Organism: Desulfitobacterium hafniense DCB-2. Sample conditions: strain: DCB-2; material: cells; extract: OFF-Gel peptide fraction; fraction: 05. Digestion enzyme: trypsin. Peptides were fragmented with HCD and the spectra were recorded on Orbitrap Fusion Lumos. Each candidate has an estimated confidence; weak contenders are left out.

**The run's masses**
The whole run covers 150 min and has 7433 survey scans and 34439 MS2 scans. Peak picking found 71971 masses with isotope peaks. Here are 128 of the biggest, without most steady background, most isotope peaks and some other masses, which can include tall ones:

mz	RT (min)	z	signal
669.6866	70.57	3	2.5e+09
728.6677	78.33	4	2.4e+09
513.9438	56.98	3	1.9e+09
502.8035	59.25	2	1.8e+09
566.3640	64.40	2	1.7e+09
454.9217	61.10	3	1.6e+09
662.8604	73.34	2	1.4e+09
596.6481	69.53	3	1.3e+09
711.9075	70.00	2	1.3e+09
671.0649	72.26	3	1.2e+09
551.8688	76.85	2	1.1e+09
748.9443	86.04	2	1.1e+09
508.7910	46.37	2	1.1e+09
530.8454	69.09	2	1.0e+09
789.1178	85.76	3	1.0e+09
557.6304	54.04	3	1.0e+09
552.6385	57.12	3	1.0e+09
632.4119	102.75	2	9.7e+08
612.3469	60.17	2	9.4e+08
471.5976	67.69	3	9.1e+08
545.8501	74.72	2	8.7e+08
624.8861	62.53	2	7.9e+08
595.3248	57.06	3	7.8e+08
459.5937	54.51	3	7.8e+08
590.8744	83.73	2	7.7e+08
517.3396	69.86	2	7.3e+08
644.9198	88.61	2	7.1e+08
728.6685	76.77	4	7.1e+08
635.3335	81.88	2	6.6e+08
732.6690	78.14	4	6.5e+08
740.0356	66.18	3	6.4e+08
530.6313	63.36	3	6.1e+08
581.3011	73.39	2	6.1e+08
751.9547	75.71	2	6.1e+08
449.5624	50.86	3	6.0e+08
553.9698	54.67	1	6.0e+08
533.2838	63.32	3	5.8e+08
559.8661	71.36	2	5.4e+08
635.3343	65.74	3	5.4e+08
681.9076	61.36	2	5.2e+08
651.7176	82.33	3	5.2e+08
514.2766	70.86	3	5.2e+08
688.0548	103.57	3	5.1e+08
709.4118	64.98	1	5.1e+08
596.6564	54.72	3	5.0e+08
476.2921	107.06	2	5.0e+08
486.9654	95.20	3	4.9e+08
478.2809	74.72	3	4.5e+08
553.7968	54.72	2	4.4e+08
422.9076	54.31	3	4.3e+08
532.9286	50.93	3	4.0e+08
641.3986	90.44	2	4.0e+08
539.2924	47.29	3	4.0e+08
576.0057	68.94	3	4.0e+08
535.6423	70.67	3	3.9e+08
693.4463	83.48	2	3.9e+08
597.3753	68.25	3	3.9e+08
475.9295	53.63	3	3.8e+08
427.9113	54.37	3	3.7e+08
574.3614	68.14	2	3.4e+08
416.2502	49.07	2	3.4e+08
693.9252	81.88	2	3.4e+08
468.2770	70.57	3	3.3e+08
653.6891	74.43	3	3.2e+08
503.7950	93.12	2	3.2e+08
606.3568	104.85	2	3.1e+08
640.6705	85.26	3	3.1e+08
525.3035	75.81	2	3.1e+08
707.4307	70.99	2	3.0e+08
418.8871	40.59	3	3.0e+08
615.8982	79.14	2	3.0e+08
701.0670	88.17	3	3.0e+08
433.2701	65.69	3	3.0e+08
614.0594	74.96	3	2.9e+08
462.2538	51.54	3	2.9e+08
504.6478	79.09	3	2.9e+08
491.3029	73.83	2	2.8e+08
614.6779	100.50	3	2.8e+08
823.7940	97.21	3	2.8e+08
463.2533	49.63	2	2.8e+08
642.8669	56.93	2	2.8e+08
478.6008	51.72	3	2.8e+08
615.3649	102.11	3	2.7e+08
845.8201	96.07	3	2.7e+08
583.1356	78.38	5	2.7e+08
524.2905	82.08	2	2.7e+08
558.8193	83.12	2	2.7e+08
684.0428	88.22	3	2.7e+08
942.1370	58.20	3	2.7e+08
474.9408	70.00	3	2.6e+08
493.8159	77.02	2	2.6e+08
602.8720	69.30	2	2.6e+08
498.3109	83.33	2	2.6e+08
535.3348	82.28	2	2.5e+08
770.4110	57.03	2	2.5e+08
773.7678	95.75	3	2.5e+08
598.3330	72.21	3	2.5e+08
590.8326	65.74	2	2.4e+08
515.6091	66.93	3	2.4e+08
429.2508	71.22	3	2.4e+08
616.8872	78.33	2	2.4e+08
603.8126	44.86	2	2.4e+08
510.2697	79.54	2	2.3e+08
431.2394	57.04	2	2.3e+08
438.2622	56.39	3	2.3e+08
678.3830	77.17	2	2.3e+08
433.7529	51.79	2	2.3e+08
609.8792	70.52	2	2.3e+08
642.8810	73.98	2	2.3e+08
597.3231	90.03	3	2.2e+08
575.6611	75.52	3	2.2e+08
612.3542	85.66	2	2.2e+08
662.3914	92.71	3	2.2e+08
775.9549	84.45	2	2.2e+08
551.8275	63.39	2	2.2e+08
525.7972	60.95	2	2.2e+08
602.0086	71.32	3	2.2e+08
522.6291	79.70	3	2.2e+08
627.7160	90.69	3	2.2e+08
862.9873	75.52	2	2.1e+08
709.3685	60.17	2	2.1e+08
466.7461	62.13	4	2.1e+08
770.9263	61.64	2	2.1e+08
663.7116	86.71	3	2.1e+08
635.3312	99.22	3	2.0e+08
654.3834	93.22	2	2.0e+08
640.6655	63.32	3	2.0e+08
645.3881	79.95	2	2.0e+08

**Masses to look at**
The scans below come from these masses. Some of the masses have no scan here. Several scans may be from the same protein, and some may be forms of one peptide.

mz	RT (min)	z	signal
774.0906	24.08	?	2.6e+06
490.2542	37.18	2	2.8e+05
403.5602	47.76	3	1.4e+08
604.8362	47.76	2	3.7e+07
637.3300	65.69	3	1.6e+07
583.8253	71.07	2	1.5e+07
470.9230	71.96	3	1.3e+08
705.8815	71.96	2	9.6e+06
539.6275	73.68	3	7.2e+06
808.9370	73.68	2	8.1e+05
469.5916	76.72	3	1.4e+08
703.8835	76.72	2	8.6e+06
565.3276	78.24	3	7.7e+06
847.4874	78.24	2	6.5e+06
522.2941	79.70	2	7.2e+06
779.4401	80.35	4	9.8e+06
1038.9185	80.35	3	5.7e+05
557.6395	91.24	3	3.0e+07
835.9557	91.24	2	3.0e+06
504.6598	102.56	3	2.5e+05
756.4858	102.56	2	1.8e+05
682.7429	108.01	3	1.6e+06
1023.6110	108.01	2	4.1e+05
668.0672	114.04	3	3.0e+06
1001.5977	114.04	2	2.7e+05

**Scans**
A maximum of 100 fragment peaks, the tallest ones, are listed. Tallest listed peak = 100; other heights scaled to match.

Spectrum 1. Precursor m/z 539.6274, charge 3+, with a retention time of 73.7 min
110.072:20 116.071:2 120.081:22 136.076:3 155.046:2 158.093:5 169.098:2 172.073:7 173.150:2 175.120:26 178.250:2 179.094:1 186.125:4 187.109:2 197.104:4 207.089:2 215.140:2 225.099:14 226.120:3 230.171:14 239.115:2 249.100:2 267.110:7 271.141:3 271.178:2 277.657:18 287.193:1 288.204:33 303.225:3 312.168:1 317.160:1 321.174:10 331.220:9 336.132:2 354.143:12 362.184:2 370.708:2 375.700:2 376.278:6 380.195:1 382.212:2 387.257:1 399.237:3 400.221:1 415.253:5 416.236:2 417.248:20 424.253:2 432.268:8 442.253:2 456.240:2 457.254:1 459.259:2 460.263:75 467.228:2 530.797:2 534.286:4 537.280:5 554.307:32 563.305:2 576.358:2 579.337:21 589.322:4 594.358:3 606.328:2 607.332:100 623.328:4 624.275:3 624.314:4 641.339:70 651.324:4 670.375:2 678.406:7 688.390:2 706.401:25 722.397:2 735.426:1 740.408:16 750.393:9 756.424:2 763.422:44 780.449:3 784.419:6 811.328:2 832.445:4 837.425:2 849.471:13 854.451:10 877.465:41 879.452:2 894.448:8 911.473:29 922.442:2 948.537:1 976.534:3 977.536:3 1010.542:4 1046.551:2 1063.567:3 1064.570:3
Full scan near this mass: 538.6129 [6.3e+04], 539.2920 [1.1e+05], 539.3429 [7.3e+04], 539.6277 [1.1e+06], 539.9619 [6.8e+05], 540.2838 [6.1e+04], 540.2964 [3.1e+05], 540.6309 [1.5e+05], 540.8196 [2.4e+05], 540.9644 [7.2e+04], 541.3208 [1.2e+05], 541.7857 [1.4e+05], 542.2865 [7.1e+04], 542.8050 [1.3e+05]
Peptide call: (+229.16)-TEFVGNVSHELR - 0.99
Protein: histidine kinase (Dhaf_4049, B8FT43)
Assigned peaks:
607.332: b3
460.263: b2
641.339: y5
763.422: b5
877.465: b6
288.204: y2
554.307: y4
911.473: y8
175.120: y1
706.401: b4
120.081: F immonium
579.337: a3
417.248: y3
110.072: H immonium
277.657: y4(2+)
740.408: y6
225.099: int. SH
230.171: intact tag
849.471: a6
354.143: int. SHE
321.174: y5(2+)
854.451: y7
331.220: b1
432.268: a2
894.448: y8-17
172.073: int. GN
678.406: a4
267.110: int. HE
158.093: y1-17
537.280: y4-17
623.328: y5-18
197.104: int. SH-28
589.322: b3-18
624.314: y5-17
1010.542: y9
271.141: int. VGN
1064.570: b8 iso1
399.237: y3-18
977.536: b7 iso1
976.534: b7
303.225: a1
1063.567: b8
467.228: int. SHEL
370.708: y6(2+)
239.115: int. HE-28
362.184: int. HEL-18
837.425: y7-17
442.253: b2-18
207.089: int. SH-18
169.098: int. VS-18
456.240: y8(2+)
336.132: int. SHE-18
249.100: int. HE-18
271.178: y2-17
187.109: int. VS
722.397: y6-18
688.390: b4-18
400.221: y3-17
735.426: a5
948.537: a7
380.195: int. HEL
312.168: y5-18(2+)

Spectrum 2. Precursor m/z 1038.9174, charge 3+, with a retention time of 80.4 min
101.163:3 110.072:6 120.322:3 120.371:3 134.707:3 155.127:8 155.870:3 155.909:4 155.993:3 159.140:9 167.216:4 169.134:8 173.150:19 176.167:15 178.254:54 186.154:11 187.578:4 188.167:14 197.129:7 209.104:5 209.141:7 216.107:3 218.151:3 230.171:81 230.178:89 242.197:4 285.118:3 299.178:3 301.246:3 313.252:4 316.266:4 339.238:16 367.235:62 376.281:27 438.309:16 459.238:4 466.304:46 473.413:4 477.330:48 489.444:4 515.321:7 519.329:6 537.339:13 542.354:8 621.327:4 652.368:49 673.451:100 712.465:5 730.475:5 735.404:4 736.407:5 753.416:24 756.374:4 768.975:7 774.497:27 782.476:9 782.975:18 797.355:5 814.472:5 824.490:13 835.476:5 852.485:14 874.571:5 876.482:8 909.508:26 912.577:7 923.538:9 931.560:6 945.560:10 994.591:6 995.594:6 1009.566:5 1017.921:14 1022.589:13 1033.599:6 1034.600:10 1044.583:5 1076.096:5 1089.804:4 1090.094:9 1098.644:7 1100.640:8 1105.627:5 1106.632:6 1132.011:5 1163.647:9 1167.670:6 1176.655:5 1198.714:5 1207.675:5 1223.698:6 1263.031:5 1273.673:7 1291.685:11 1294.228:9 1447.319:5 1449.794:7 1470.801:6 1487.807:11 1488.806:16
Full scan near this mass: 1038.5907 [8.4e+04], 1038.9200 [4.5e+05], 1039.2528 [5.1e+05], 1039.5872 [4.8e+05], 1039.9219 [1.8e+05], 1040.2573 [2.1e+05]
Peptide call: (+229.16)-HVADTVGLM(+15.99)TK(+229.16)PVEEC(+57.02)VTPVTK(+229.16) - 0.99
Protein: 3-chloro-4-hydroxyphenylacetate reductive dehalogenase (cprA, P81594)
Assigned peaks:
673.451: y4
230.171: intact tag
367.235: b1
652.368: b4
477.330: y2
466.304: b2
376.281: y1
774.497: y5
909.508: b7
753.416: b5
1488.806: y11 iso1
339.238: a1
438.309: a2
852.485: b6
824.490: a6
1022.589: b8
537.339: b3
1291.685: y9
1487.807: y11
169.134: int. PV-28
1273.673: y9-18
197.129: int. PV
519.329: b3-18
1033.599: y7
110.072: H immonium
995.594: a8 iso1
994.591: a8
1106.632: b9-64 iso1
814.472: b11(2+)
1105.627: b9-64
735.404: b5-18

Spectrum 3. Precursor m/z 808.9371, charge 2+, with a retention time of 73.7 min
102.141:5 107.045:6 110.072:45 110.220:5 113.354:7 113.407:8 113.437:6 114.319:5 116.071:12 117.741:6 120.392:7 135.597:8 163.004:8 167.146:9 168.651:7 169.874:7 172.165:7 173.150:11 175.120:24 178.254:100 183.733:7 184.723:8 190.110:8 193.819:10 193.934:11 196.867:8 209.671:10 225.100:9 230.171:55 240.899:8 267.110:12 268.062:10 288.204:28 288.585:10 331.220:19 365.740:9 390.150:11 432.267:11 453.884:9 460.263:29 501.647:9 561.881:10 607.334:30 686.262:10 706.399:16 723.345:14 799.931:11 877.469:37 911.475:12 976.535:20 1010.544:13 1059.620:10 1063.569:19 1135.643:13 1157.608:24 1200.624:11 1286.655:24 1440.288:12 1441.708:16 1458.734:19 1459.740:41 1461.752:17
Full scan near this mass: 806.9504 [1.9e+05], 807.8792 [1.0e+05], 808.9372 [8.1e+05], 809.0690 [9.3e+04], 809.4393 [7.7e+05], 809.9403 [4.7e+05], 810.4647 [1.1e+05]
The same neutral mass as scan 1, at another charge and at about the same time. Shared peaks include that scan's b4, b6, b7, b8, y1, y2, y8 and y9.
Peptide call: (+229.16)-TEFVGNVSHELR - 0.99
Protein: histidine kinase (Dhaf_4049, B8FT43)
Assigned peaks:
230.171: intact tag
110.072: H immonium
877.469: b6
607.334: b3
460.263: b2
288.204: y2
1286.655: y11
1157.608: y10
175.120: y1
976.535: b7
331.220: b1
1063.569: b8
706.399: b4
1010.544: y9
911.475: y8
799.931: parent-18(2+)
1200.624: b9
432.267: a2

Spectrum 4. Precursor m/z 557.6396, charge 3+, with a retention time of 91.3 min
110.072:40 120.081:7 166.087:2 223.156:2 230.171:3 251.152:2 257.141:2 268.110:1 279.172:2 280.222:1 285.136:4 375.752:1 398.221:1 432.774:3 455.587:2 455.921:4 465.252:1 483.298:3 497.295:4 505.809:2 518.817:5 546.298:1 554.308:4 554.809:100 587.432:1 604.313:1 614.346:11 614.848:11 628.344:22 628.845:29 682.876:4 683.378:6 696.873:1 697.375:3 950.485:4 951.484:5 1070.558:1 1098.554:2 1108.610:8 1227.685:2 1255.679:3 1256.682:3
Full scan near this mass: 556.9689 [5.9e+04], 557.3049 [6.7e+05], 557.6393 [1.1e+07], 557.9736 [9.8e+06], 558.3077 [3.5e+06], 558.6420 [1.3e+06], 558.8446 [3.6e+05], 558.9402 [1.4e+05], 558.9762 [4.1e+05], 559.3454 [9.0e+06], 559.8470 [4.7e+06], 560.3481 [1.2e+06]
Peptide call: (+229.16)-K(+229.16)YNEDFHLF - 0.99
Protein: DNA gyrase subunit A (gyrA, B8FXX1)
Assigned peaks:
554.809: b5(2+)
110.072: H immonium
628.845: b6(2+) iso1
628.344: b6(2+)
1108.610: b5
120.081: F immonium
497.295: b4(2+)
285.136: int. FH
1256.682: b6 iso1
432.774: b3(2+)
230.171: intact tag
1255.679: b6
279.172: y2
166.087: y1
1227.685: a6
251.152: int. HL
257.141: int. FH-28
223.156: int. HL-28
696.873: b7(2+)
546.298: b5-17(2+)
587.432: b1
398.221: y3-18
375.752: b2(2+)

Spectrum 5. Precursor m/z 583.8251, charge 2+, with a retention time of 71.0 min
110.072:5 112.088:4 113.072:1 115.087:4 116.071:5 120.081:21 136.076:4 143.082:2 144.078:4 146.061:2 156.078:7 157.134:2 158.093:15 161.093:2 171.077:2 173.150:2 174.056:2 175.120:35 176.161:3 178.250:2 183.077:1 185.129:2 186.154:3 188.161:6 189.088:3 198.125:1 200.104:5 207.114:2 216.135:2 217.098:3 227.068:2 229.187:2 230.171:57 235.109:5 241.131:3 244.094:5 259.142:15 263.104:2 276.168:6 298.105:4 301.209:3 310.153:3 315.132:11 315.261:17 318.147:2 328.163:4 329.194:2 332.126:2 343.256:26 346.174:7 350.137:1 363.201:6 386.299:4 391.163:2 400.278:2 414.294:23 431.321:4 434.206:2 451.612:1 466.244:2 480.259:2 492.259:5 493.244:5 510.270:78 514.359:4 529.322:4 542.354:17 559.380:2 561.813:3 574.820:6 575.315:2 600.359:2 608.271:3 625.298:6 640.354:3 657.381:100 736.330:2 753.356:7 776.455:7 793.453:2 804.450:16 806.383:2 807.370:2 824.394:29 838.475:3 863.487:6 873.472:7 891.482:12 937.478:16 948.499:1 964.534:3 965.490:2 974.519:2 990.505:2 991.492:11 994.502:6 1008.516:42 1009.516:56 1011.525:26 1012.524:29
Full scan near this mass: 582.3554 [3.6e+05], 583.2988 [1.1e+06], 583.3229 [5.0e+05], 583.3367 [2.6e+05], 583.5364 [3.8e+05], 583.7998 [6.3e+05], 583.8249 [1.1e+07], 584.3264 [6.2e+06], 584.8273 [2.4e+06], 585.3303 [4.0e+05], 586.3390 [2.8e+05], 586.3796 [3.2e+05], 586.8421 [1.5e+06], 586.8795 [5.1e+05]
Peptide call: (+229.16)-LAQDFSTR - 0.99
Protein: DNA gyrase subunit A (gyrA, B8FXX1)
Assigned peaks:
657.381: b4
510.270: y4
230.171: intact tag
175.120: y1
824.394: y7
343.256: b1
414.294: b2
120.081: F immonium
542.354: b3
315.261: a1
804.450: b5
158.093: y1-17
259.142: y2-17
891.482: b6
315.132: int. AQD
346.174: y3-17
873.472: b6-18
753.356: y6
776.455: a5
363.201: y3
863.487: a6
276.168: y2
625.298: y5
574.820: parent-18(2+)
493.244: y4-17
235.109: int. FS
244.094: int. QD
200.104: int. AQ
492.259: y4-18
514.359: a3
386.299: a2
112.088: R-17 immonium
640.354: b4-17
189.088: int. ST
608.271: y5-17
217.098: int. FS-18
736.330: y6-17
161.093: int. ST-28
263.104: int. DF
575.315: parent-17(2+)
332.126: int. DFS-18
391.163: int. QDF
171.077: int. ST-18
974.519: b7-18
207.114: int. FS-28
806.383: y7-18
807.370: y7-17
350.137: int. DFS

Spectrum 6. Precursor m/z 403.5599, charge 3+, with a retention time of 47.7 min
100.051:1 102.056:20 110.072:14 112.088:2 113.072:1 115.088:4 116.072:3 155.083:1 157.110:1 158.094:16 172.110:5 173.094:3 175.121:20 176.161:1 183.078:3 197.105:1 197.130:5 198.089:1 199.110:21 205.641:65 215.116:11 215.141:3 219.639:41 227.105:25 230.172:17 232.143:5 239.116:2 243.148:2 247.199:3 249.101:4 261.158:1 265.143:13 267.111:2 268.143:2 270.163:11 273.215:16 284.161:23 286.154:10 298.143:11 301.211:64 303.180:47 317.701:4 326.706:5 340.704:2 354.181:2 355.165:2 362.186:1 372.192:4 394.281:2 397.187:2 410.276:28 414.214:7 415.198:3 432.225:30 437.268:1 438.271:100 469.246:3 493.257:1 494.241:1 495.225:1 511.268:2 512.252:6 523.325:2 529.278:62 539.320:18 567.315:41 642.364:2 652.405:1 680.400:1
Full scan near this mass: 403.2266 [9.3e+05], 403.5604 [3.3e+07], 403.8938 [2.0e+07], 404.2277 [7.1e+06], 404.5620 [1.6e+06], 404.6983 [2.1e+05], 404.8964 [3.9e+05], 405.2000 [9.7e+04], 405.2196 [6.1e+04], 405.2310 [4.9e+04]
Peptide call: (+229.16)-AHEIPEAGR - 0.99
Protein: DNA gyrase subunit A (gyrA, B8FXX1)
Assigned peaks:
438.271: b2
301.211: b1
529.278: y5
303.180: y3
219.639: b2(2+)
567.315: b3
432.225: y4
410.276: a2
227.105: int. PE
284.161: b3(2+)
199.110: int. PE-28
102.056: E immonium
175.121: y1
539.320: a3
230.172: intact tag
158.094: y1-17
273.215: a1
110.072: H immonium
265.143: y5(2+)
215.116: y2-17
298.143: int. PEA
286.154: y3-17
414.214: y4-18
512.252: y5-17
232.143: y2
249.101: int. HE-18
415.198: y4-17
355.165: int. PEAG
511.268: y5-18
642.364: y6
267.111: int. HE
239.116: int. HE-28
340.704: b4(2+)
112.088: R-17 immonium
652.405: a4
157.110: y1-18
680.400: b4

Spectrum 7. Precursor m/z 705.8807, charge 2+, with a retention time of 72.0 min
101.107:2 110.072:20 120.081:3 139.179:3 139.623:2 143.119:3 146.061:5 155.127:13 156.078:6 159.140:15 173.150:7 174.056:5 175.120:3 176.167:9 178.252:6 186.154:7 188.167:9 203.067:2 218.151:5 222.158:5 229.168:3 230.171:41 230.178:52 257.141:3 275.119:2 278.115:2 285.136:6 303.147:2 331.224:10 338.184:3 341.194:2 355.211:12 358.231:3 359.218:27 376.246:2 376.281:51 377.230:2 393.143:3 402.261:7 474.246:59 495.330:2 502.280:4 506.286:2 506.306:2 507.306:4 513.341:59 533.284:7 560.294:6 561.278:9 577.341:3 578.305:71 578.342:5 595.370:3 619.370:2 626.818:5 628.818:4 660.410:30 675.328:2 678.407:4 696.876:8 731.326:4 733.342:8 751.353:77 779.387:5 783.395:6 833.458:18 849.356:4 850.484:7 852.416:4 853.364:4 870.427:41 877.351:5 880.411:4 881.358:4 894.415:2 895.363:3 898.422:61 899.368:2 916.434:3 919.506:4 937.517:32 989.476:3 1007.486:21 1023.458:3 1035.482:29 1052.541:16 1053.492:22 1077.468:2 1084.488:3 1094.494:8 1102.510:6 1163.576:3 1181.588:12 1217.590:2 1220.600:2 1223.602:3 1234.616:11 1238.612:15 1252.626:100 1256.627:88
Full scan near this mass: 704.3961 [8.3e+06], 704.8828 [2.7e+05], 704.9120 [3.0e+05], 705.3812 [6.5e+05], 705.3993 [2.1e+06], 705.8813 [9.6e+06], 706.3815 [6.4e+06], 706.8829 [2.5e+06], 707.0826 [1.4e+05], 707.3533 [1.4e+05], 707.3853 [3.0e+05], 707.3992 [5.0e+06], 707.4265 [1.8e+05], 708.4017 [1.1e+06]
Peptide call: (+229.16)-EDSW(+3.99)FHK(+229.16) - 0.90
Protein: 3-chloro-4-hydroxyphenylacetate reductive dehalogenase (cprA, P81594)
Assigned peaks:
751.353: b4
898.422: b5
474.246: b2
513.341: y2
376.281: y1
870.427: a5
230.171: intact tag
937.517: y5
660.410: y3
1035.482: b6
359.218: b1
1007.486: a6
110.072: H immonium
833.458: y4-17
1052.541: y6
331.224: a1
561.278: b3
696.876: parent-18(2+)
733.342: b4-18
850.484: y4
533.284: a3
285.136: int. FH
880.411: b5-18
919.506: y5-18
257.141: int. FH-28
393.143: int. DSW(+3.99)
120.081: F immonium
203.067: int. DS
495.330: y2-18
278.115: int. SW(+3.99)

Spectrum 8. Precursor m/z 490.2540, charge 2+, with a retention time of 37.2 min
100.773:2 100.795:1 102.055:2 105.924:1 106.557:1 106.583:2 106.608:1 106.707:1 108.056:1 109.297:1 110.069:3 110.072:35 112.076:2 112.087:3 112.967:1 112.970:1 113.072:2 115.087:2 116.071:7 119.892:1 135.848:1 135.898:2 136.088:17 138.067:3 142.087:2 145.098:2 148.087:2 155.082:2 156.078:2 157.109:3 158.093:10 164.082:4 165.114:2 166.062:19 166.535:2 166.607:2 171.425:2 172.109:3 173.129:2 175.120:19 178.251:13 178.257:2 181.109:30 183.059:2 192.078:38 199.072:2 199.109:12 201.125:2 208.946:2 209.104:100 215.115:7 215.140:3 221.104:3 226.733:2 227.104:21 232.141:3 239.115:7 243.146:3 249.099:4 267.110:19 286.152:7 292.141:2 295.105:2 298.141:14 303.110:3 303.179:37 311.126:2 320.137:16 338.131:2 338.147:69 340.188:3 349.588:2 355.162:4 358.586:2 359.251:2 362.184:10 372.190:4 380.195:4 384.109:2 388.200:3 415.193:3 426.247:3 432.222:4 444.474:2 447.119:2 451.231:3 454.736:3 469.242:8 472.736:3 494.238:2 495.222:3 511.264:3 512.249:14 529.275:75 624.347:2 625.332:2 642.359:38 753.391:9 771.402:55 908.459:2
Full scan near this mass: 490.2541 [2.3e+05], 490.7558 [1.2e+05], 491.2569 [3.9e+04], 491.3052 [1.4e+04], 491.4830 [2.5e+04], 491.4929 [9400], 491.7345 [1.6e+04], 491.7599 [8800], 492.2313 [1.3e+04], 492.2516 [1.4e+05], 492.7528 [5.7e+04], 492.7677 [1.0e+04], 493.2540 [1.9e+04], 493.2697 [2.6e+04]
Compared with scan 6, this peptide measures about 229.16 Da lighter. The peaks in common include that scan's y1, y2, y3, y4, y5 and y6. Shifted by that mass: that scan's b2 to 209.104, b3 to 338.147, b4 to 451.231.
Peptide call: AHEIPEAGR - 0.99
Protein: DNA gyrase subunit A (gyrA, B8FXX1)
Assigned peaks:
209.104: b2
529.275: y5
338.147: b3
771.402: y7
642.359: y6
303.179: y3
110.072: H immonium
181.109: a2
227.104: int. PE
267.110: int. HE
175.120: y1
320.137: b3-18
298.141: int. PEA
512.249: y5-17
199.109: int. PE-28
362.184: int. HEI-18
158.093: y1-17
753.391: y7-18
215.115: y2-17
239.115: int. HE-28
286.152: y3-17
432.222: y4
249.099: int. HE-18
355.162: int. PEAG
380.195: int. HEI
415.193: y4-17
232.141: y2
454.736: y8(2+)
451.231: b4
511.264: y5-18
157.109: y1-18
340.188: int. EIP
112.087: R-17 immonium
908.459: y8
625.332: y6-17
624.347: y6-18
102.055: E immonium

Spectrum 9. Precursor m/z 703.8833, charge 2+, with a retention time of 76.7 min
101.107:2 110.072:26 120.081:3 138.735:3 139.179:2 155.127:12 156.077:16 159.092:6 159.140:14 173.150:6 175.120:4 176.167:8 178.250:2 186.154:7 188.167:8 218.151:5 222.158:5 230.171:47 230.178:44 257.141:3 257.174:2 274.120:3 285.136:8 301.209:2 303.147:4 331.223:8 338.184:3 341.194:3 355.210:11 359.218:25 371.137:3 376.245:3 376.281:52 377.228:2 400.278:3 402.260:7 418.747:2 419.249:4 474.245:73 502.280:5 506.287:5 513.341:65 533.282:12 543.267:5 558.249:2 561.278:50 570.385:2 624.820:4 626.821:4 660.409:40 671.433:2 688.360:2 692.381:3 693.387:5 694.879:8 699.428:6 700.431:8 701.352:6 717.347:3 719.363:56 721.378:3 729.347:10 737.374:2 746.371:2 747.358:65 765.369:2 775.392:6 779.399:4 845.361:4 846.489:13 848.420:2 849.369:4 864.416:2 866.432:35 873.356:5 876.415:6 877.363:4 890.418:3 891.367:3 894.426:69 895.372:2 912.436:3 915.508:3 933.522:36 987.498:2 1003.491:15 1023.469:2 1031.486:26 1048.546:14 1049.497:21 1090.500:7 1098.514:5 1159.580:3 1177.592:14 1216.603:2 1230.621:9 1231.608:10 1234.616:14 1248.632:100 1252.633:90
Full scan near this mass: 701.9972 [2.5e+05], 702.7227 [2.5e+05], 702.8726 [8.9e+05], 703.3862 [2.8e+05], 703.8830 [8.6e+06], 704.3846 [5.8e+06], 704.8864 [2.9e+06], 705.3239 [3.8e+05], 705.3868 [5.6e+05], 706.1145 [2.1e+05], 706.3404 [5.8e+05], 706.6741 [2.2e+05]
Compared with scan 7, this peptide measures about 3.99 Da lighter. Shared peaks include scan 7's b1, b2, b3, y1, y2 and y3. Moved by the same mass: that scan's b4 to 747.358, b5 to 894.426, b6 to 1031.486, y4 to 846.489, y5 to 933.522.
Peptide call: (+229.16)-EDSWFHK(+229.16) - 0.99
Protein: 3-chloro-4-hydroxyphenylacetate reductive dehalogenase (cprA, P81594)
Assigned peaks:
474.245: b2
894.426: b5
513.341: y2
747.358: b4
719.363: a4
376.281: y1
561.278: b3
230.171: intact tag
660.409: y3
933.522: y5
866.432: a5
1031.486: b6
110.072: H immonium
359.218: b1
1003.491: a6
1048.546: y6
846.489: y4
533.282: a3
729.347: b4-18
331.223: a1
694.879: parent-18(2+)
285.136: int. FH
159.092: W immonium
876.415: b5-18
543.267: b3-18
257.141: int. FH-28
274.120: int. SW
915.508: y5-18
120.081: F immonium
558.249: int. SWFH

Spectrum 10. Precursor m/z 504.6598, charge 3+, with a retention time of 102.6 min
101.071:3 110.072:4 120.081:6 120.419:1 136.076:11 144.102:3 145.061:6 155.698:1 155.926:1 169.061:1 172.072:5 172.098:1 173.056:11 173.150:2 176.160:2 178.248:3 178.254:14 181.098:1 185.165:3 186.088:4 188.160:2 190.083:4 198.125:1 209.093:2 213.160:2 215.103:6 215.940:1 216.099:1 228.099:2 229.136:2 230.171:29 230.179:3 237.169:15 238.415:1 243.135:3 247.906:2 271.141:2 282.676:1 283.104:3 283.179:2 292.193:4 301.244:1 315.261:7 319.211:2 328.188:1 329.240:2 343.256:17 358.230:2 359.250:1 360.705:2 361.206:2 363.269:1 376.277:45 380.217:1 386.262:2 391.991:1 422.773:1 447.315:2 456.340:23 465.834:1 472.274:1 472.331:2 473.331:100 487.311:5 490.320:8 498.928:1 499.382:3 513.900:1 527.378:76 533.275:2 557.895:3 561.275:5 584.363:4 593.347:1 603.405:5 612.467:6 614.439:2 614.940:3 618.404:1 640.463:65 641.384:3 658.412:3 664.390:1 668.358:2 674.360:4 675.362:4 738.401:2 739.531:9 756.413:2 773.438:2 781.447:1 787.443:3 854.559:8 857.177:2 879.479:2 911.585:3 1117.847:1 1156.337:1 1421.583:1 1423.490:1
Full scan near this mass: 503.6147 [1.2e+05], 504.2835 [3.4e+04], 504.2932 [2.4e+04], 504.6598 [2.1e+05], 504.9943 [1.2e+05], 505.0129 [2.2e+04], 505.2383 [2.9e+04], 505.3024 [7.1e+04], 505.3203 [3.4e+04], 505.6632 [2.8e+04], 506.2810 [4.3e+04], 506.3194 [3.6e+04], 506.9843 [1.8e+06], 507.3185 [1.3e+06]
Peptide call: (+229.16)-ILALVDGQPK(+229.16) - 0.99
Protein: DNA gyrase subunit A (gyrA, B8FXX1)
Assigned peaks:
473.331: y2
527.378: b3
640.463: b4
376.277: y1
230.171: intact tag
456.340: b2
343.256: b1
237.169: y2(2+)
173.056: int. DG
739.531: b5
854.559: b6
315.261: a1
215.103: int. VD
145.061: int. DG-28
612.467: a4
584.363: y3-17
186.088: int. GQ
499.382: a3
641.384: y4-17
185.165: int. LV-28
911.585: b7
658.412: y4
101.071: Q immonium
756.413: y5-17
773.438: y5
213.160: int. LV
328.188: int. LVD
359.250: y1-17

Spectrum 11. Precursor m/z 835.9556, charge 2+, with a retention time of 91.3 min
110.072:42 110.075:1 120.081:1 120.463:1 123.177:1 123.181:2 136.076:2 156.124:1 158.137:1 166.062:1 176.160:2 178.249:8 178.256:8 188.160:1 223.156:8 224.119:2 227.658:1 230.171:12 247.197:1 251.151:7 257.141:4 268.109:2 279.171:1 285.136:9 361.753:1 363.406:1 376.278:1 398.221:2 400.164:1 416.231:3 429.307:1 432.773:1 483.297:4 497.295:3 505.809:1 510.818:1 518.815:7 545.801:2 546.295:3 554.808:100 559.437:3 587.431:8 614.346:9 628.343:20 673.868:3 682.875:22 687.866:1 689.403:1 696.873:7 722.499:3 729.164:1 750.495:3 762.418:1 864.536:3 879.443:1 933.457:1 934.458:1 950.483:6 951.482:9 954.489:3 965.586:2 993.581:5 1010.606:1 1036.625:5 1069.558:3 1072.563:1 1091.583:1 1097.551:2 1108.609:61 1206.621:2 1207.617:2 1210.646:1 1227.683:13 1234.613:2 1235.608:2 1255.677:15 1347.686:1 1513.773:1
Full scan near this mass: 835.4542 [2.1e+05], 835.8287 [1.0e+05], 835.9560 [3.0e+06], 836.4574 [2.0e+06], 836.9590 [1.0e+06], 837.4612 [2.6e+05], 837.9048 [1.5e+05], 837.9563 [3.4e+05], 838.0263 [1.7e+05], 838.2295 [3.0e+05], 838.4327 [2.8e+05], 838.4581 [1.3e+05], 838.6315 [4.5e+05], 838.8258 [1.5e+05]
Same neutral mass as scan 4, in a different charge state and at about the same time. Shared peaks include scan 4's b1, b4(2+), b5, b5(2+), b6, b6(2+), b7(2+) and y2.
Peptide call: (+229.16)-K(+229.16)YNEDFHLF - 0.99
Protein: DNA gyrase subunit A (gyrA, B8FXX1)
Assigned peaks:
554.808: b5(2+)
1108.609: b5
110.072: H immonium
628.343: b6(2+)
1255.677: b6
1227.683: a6
230.171: intact tag
285.136: int. FH
223.156: int. HL-28
587.431: b1
696.873: b7(2+)
251.151: int. HL
993.581: b4
257.141: int. FH-28
864.536: b3
416.231: y3
497.295: b4(2+)
722.499: a2
559.437: a1
750.495: b2
546.295: b5-17(2+)
965.586: a4
545.801: b5-18(2+)
398.221: y3-18
136.076: Y immonium
120.081: F immonium
687.866: b7-18(2+)
400.164: int. DFH
1091.583: b5-17
279.171: y2

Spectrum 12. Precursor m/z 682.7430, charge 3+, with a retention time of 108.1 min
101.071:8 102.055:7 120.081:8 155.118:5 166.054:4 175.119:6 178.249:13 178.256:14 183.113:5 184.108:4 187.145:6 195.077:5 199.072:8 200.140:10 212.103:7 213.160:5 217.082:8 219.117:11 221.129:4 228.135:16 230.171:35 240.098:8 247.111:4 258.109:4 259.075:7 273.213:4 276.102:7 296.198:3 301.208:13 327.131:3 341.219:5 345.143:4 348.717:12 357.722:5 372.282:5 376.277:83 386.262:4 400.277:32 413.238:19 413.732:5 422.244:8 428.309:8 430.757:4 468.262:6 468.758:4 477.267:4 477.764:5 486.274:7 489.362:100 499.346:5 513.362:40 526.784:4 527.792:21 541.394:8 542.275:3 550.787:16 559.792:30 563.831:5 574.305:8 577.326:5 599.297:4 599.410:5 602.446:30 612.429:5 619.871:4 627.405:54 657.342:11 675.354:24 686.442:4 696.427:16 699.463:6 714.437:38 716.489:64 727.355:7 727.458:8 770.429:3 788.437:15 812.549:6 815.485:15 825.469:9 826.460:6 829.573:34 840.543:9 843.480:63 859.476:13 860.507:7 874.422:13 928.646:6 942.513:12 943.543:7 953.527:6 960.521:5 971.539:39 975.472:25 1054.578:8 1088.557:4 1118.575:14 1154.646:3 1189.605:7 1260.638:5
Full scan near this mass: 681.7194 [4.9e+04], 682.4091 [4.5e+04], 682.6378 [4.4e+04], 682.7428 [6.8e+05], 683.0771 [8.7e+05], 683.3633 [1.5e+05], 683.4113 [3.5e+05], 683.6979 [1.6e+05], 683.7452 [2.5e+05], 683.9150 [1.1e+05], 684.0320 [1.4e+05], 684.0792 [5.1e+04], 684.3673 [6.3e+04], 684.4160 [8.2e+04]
Peptide call: (+229.16)-AVLNSEQM(+15.99)VLNIIK(+229.16) - 0.99
Protein: DNA gyrase subunit A (gyrA, B8FXX1)
Assigned peaks:
489.362: y2
376.277: y1
716.489: y4
843.480: b6
627.405: b4
513.362: b3
971.539: b7
714.437: b5
230.171: intact tag
829.573: y5
400.277: b2
602.446: y3
696.427: b5-18
228.135: int. LN
815.485: a6
1118.575: b8
301.208: b1
219.117: int. M(+15.99)V-28
200.140: int. LN-28
825.469: b6-18
240.098: int. EQ-18
217.082: int. SE
199.072: int. SE-18
101.071: Q immonium
1054.578: b8-64
276.102: int. QM(+15.99)
943.543: a7
102.055: E immonium
699.463: y4-17
826.460: b6-17
953.527: b7-18
928.646: y6
812.549: y5-17
341.219: int. LNI
372.282: a2
599.410: a4
213.160: int. VL
273.213: a1
686.442: a5
345.143: int. SEQ
258.109: int. EQ
247.111: int. M(+15.99)V
327.131: int. SEQ-18
Apparently also in the isolation window: (+229.16)-ESQTLATITFQNYFR, charge 3, m/z 683.36; its peaks: y1 175.119, b3 574.305, y4 599.297, b4 675.354, y5 727.355, b5 788.437, b6 859.476, y6 874.422, b7 960.521, y7 975.472, y8 1088.557, y9 1189.605, y10 1260.638

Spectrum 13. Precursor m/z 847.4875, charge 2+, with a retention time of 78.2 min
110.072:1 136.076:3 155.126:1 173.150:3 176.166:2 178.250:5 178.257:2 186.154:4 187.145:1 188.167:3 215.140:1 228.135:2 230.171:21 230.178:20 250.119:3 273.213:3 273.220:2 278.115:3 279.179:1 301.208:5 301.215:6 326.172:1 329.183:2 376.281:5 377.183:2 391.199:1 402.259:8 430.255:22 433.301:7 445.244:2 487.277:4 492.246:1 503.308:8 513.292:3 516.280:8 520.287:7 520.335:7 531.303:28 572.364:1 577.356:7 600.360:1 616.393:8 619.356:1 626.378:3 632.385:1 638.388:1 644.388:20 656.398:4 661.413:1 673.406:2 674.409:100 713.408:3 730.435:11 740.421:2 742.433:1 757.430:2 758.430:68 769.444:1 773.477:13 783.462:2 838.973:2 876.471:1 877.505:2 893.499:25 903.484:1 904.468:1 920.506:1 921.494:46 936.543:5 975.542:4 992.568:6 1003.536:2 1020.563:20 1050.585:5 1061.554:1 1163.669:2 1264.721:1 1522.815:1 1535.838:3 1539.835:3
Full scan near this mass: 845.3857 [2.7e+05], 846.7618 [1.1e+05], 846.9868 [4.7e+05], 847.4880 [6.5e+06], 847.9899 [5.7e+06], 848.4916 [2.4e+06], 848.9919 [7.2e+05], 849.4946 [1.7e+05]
Peptide call: (+229.16)-AETLNYVPGSGK(+229.16) - 0.99
Protein: 3-chloro-4-hydroxyphenylacetate reductive dehalogenase (cprA, P81594)
Assigned peaks:
674.409: y5
758.430: b5
921.494: b6
531.303: b3
893.499: a6
430.255: b2
230.171: intact tag
1020.563: b7
644.388: b4
773.477: y6
730.435: a5
616.393: a4
503.308: a3
402.259: a2
577.356: y4
520.335: y3
433.301: y2
992.568: a7
301.208: b1
1050.585: y8
376.281: y1
936.543: y7
656.398: y5-18
513.292: b3-18
136.076: Y immonium
273.213: a1
626.378: b4-18
278.115: int. NY
250.119: int. NY-28
228.135: int. LN
838.973: parent-17(2+)
1163.669: y9
740.421: b5-18
329.183: int. TLN
1003.536: b7-17
377.183: int. NYV
187.145: int. TL-28
903.484: b6-18
215.140: int. TL
492.246: int. TLNY
391.199: int. LNY
1264.721: y10
904.468: b6-17

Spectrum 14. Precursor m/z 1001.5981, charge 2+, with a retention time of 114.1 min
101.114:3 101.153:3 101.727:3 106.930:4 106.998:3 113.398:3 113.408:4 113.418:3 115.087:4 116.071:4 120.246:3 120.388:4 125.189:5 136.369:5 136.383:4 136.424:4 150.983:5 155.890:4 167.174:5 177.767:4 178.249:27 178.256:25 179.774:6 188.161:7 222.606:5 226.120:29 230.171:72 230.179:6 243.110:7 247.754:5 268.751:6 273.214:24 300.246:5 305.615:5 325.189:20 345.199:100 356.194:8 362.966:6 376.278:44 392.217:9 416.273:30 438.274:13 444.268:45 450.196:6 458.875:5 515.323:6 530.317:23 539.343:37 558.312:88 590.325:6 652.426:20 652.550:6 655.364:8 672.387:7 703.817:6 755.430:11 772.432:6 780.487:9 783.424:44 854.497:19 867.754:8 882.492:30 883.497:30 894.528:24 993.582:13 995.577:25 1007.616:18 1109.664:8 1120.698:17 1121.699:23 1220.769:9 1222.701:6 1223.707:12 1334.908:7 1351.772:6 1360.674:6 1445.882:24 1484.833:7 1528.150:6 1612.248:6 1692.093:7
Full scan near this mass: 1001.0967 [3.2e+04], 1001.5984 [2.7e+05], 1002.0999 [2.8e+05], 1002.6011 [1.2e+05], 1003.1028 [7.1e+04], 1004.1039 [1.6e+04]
Peptide call: (+229.16)-DVNPQVLLNQLYK(+229.16) - 0.99
Protein: DNA gyrase subunit A (gyrA, B8FXX1)
Assigned peaks:
345.199: b1
558.312: b3
230.171: intact tag
444.268: b2
783.424: b5
376.278: y1
539.343: y2
883.497: b6 iso1
416.273: a2
882.492: b6
226.120: int. PQ
995.577: b7
894.528: y5
1121.699: y7 iso1
530.317: a3
652.426: y3
325.189: int. PQV
854.497: a6
1007.616: y6
1120.698: y7
438.274: int. PQVL
755.430: a5
780.487: y4
356.194: int. LNQ
655.364: b4
243.110: int. NQ
1222.701: b9

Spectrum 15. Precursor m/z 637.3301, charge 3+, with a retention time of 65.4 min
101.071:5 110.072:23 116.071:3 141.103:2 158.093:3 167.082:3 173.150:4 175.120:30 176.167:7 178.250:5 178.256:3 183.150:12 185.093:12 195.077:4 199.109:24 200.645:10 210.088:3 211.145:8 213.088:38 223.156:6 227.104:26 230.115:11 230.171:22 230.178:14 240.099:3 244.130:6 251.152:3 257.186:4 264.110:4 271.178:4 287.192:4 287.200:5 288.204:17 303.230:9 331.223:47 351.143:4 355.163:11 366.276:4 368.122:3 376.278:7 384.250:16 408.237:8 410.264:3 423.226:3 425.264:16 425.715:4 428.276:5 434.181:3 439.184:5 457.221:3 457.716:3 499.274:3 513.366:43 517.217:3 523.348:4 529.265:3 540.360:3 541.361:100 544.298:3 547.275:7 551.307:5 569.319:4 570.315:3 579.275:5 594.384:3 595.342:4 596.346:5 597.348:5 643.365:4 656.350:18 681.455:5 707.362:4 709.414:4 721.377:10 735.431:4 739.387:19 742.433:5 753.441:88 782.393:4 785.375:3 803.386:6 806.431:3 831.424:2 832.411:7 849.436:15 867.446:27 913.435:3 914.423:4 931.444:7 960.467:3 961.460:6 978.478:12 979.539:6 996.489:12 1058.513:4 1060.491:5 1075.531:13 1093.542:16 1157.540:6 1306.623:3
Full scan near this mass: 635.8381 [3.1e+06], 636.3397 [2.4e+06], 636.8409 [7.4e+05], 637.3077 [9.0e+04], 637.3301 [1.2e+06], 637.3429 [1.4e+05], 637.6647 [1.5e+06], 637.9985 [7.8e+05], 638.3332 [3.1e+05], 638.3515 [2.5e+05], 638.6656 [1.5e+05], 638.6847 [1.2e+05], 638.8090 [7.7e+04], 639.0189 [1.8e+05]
Peptide call: unidentified

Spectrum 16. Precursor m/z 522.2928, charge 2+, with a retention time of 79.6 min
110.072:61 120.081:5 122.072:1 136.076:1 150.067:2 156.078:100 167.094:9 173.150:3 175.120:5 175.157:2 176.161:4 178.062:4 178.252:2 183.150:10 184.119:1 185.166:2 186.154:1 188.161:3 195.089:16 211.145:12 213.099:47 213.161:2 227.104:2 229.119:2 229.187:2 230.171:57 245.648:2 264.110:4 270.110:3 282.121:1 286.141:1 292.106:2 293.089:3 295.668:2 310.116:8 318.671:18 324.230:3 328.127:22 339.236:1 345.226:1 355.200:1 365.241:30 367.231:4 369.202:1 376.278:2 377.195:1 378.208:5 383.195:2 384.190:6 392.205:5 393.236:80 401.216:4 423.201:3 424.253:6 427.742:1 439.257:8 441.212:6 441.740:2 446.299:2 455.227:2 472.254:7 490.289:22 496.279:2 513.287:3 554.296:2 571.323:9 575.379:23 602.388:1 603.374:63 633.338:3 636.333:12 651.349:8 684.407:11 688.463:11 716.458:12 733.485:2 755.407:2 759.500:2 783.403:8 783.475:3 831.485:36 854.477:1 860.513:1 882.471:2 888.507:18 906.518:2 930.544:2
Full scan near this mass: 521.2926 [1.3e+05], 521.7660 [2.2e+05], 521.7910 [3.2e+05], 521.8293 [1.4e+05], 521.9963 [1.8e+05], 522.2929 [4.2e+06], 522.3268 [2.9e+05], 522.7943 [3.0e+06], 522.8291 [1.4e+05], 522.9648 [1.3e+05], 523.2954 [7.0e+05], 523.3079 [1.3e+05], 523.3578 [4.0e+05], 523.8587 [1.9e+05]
Peptide call: (+229.16)-YPLIDGH - 0.99
Protein: DNA gyrase subunit A (gyrA, B8FXX1)
Assigned peaks:
156.078: y1
393.236: b1
603.374: b3
110.072: H immonium
230.171: intact tag
213.099: y2
831.485: b5
365.241: a1
575.379: a3
490.289: b2
328.127: y3
888.507: b6
195.089: y2-18
211.145: int. PL
716.458: b4
688.463: a4
183.150: int. PL-28
651.349: y6
439.257: int. PLID
310.116: y3-18
441.212: y4
633.338: y6-18
513.287: parent-18(2+)
423.201: y4-18
324.230: int. PLI
496.279: int. PLIDG
229.119: int. ID
554.296: y5
860.513: a6
136.076: Y immonium
286.141: int. IDG

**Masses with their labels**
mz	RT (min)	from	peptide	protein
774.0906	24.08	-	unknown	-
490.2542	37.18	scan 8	AHEIPEAGR	gyrA
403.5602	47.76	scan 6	(+229.16)-AHEIPEAGR	gyrA
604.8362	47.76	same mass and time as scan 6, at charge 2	(+229.16)-AHEIPEAGR	gyrA
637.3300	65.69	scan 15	unknown	-
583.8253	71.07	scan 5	(+229.16)-LAQDFSTR	gyrA
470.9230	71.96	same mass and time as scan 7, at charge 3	(+229.16)-EDSW(+3.99)FHK(+229.16)	cprA
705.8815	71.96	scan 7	(+229.16)-EDSW(+3.99)FHK(+229.16)	cprA
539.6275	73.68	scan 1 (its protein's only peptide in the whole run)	(+229.16)-TEFVGNVSHELR	histidine kinase (B8FT43) (rests on one peptide)
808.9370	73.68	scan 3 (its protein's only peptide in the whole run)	(+229.16)-TEFVGNVSHELR	histidine kinase (B8FT43) (rests on one peptide)
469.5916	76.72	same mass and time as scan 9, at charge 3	(+229.16)-EDSWFHK(+229.16)	cprA
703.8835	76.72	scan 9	(+229.16)-EDSWFHK(+229.16)	cprA
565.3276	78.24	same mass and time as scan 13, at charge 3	(+229.16)-AETLNYVPGSGK(+229.16)	cprA
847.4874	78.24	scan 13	(+229.16)-AETLNYVPGSGK(+229.16)	cprA
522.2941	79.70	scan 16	(+229.16)-YPLIDGH	gyrA
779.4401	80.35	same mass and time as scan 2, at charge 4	(+229.16)-HVADTVGLM(+15.99)TK(+229.16)PVEEC(+57.02)VTPVTK(+229.16)	cprA
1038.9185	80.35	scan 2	(+229.16)-HVADTVGLM(+15.99)TK(+229.16)PVEEC(+57.02)VTPVTK(+229.16)	cprA
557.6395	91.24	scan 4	(+229.16)-K(+229.16)YNEDFHLF	gyrA
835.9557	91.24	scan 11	(+229.16)-K(+229.16)YNEDFHLF	gyrA
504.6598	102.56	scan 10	(+229.16)-ILALVDGQPK(+229.16)	gyrA
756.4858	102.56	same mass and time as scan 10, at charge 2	(+229.16)-ILALVDGQPK(+229.16)	gyrA
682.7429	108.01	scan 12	(+229.16)-AVLNSEQM(+15.99)VLNIIK(+229.16)	gyrA
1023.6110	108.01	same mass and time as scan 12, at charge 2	(+229.16)-AVLNSEQM(+15.99)VLNIIK(+229.16)	gyrA
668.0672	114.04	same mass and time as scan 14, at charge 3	(+229.16)-DVNPQVLLNQLYK(+229.16)	gyrA
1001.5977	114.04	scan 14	(+229.16)-DVNPQVLLNQLYK(+229.16)	gyrA

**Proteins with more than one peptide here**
- Scans 2, 7, 9 and 13: 3 peptides of 3-chloro-4-hydroxyphenylacetate reductive dehalogenase (cprA, P81594). These scans cover residues 43-54, 188-209 and 393-399 of its 445 residues.
- Scans 4, 5, 6, 8, 10, 11, 12, 14 and 16: 7 peptides of DNA gyrase subunit A (gyrA, B8FXX1). These scans cover residues 94-108, 312-324, 336-345, 458-471, 572-580 and 608-616 of its 828 residues.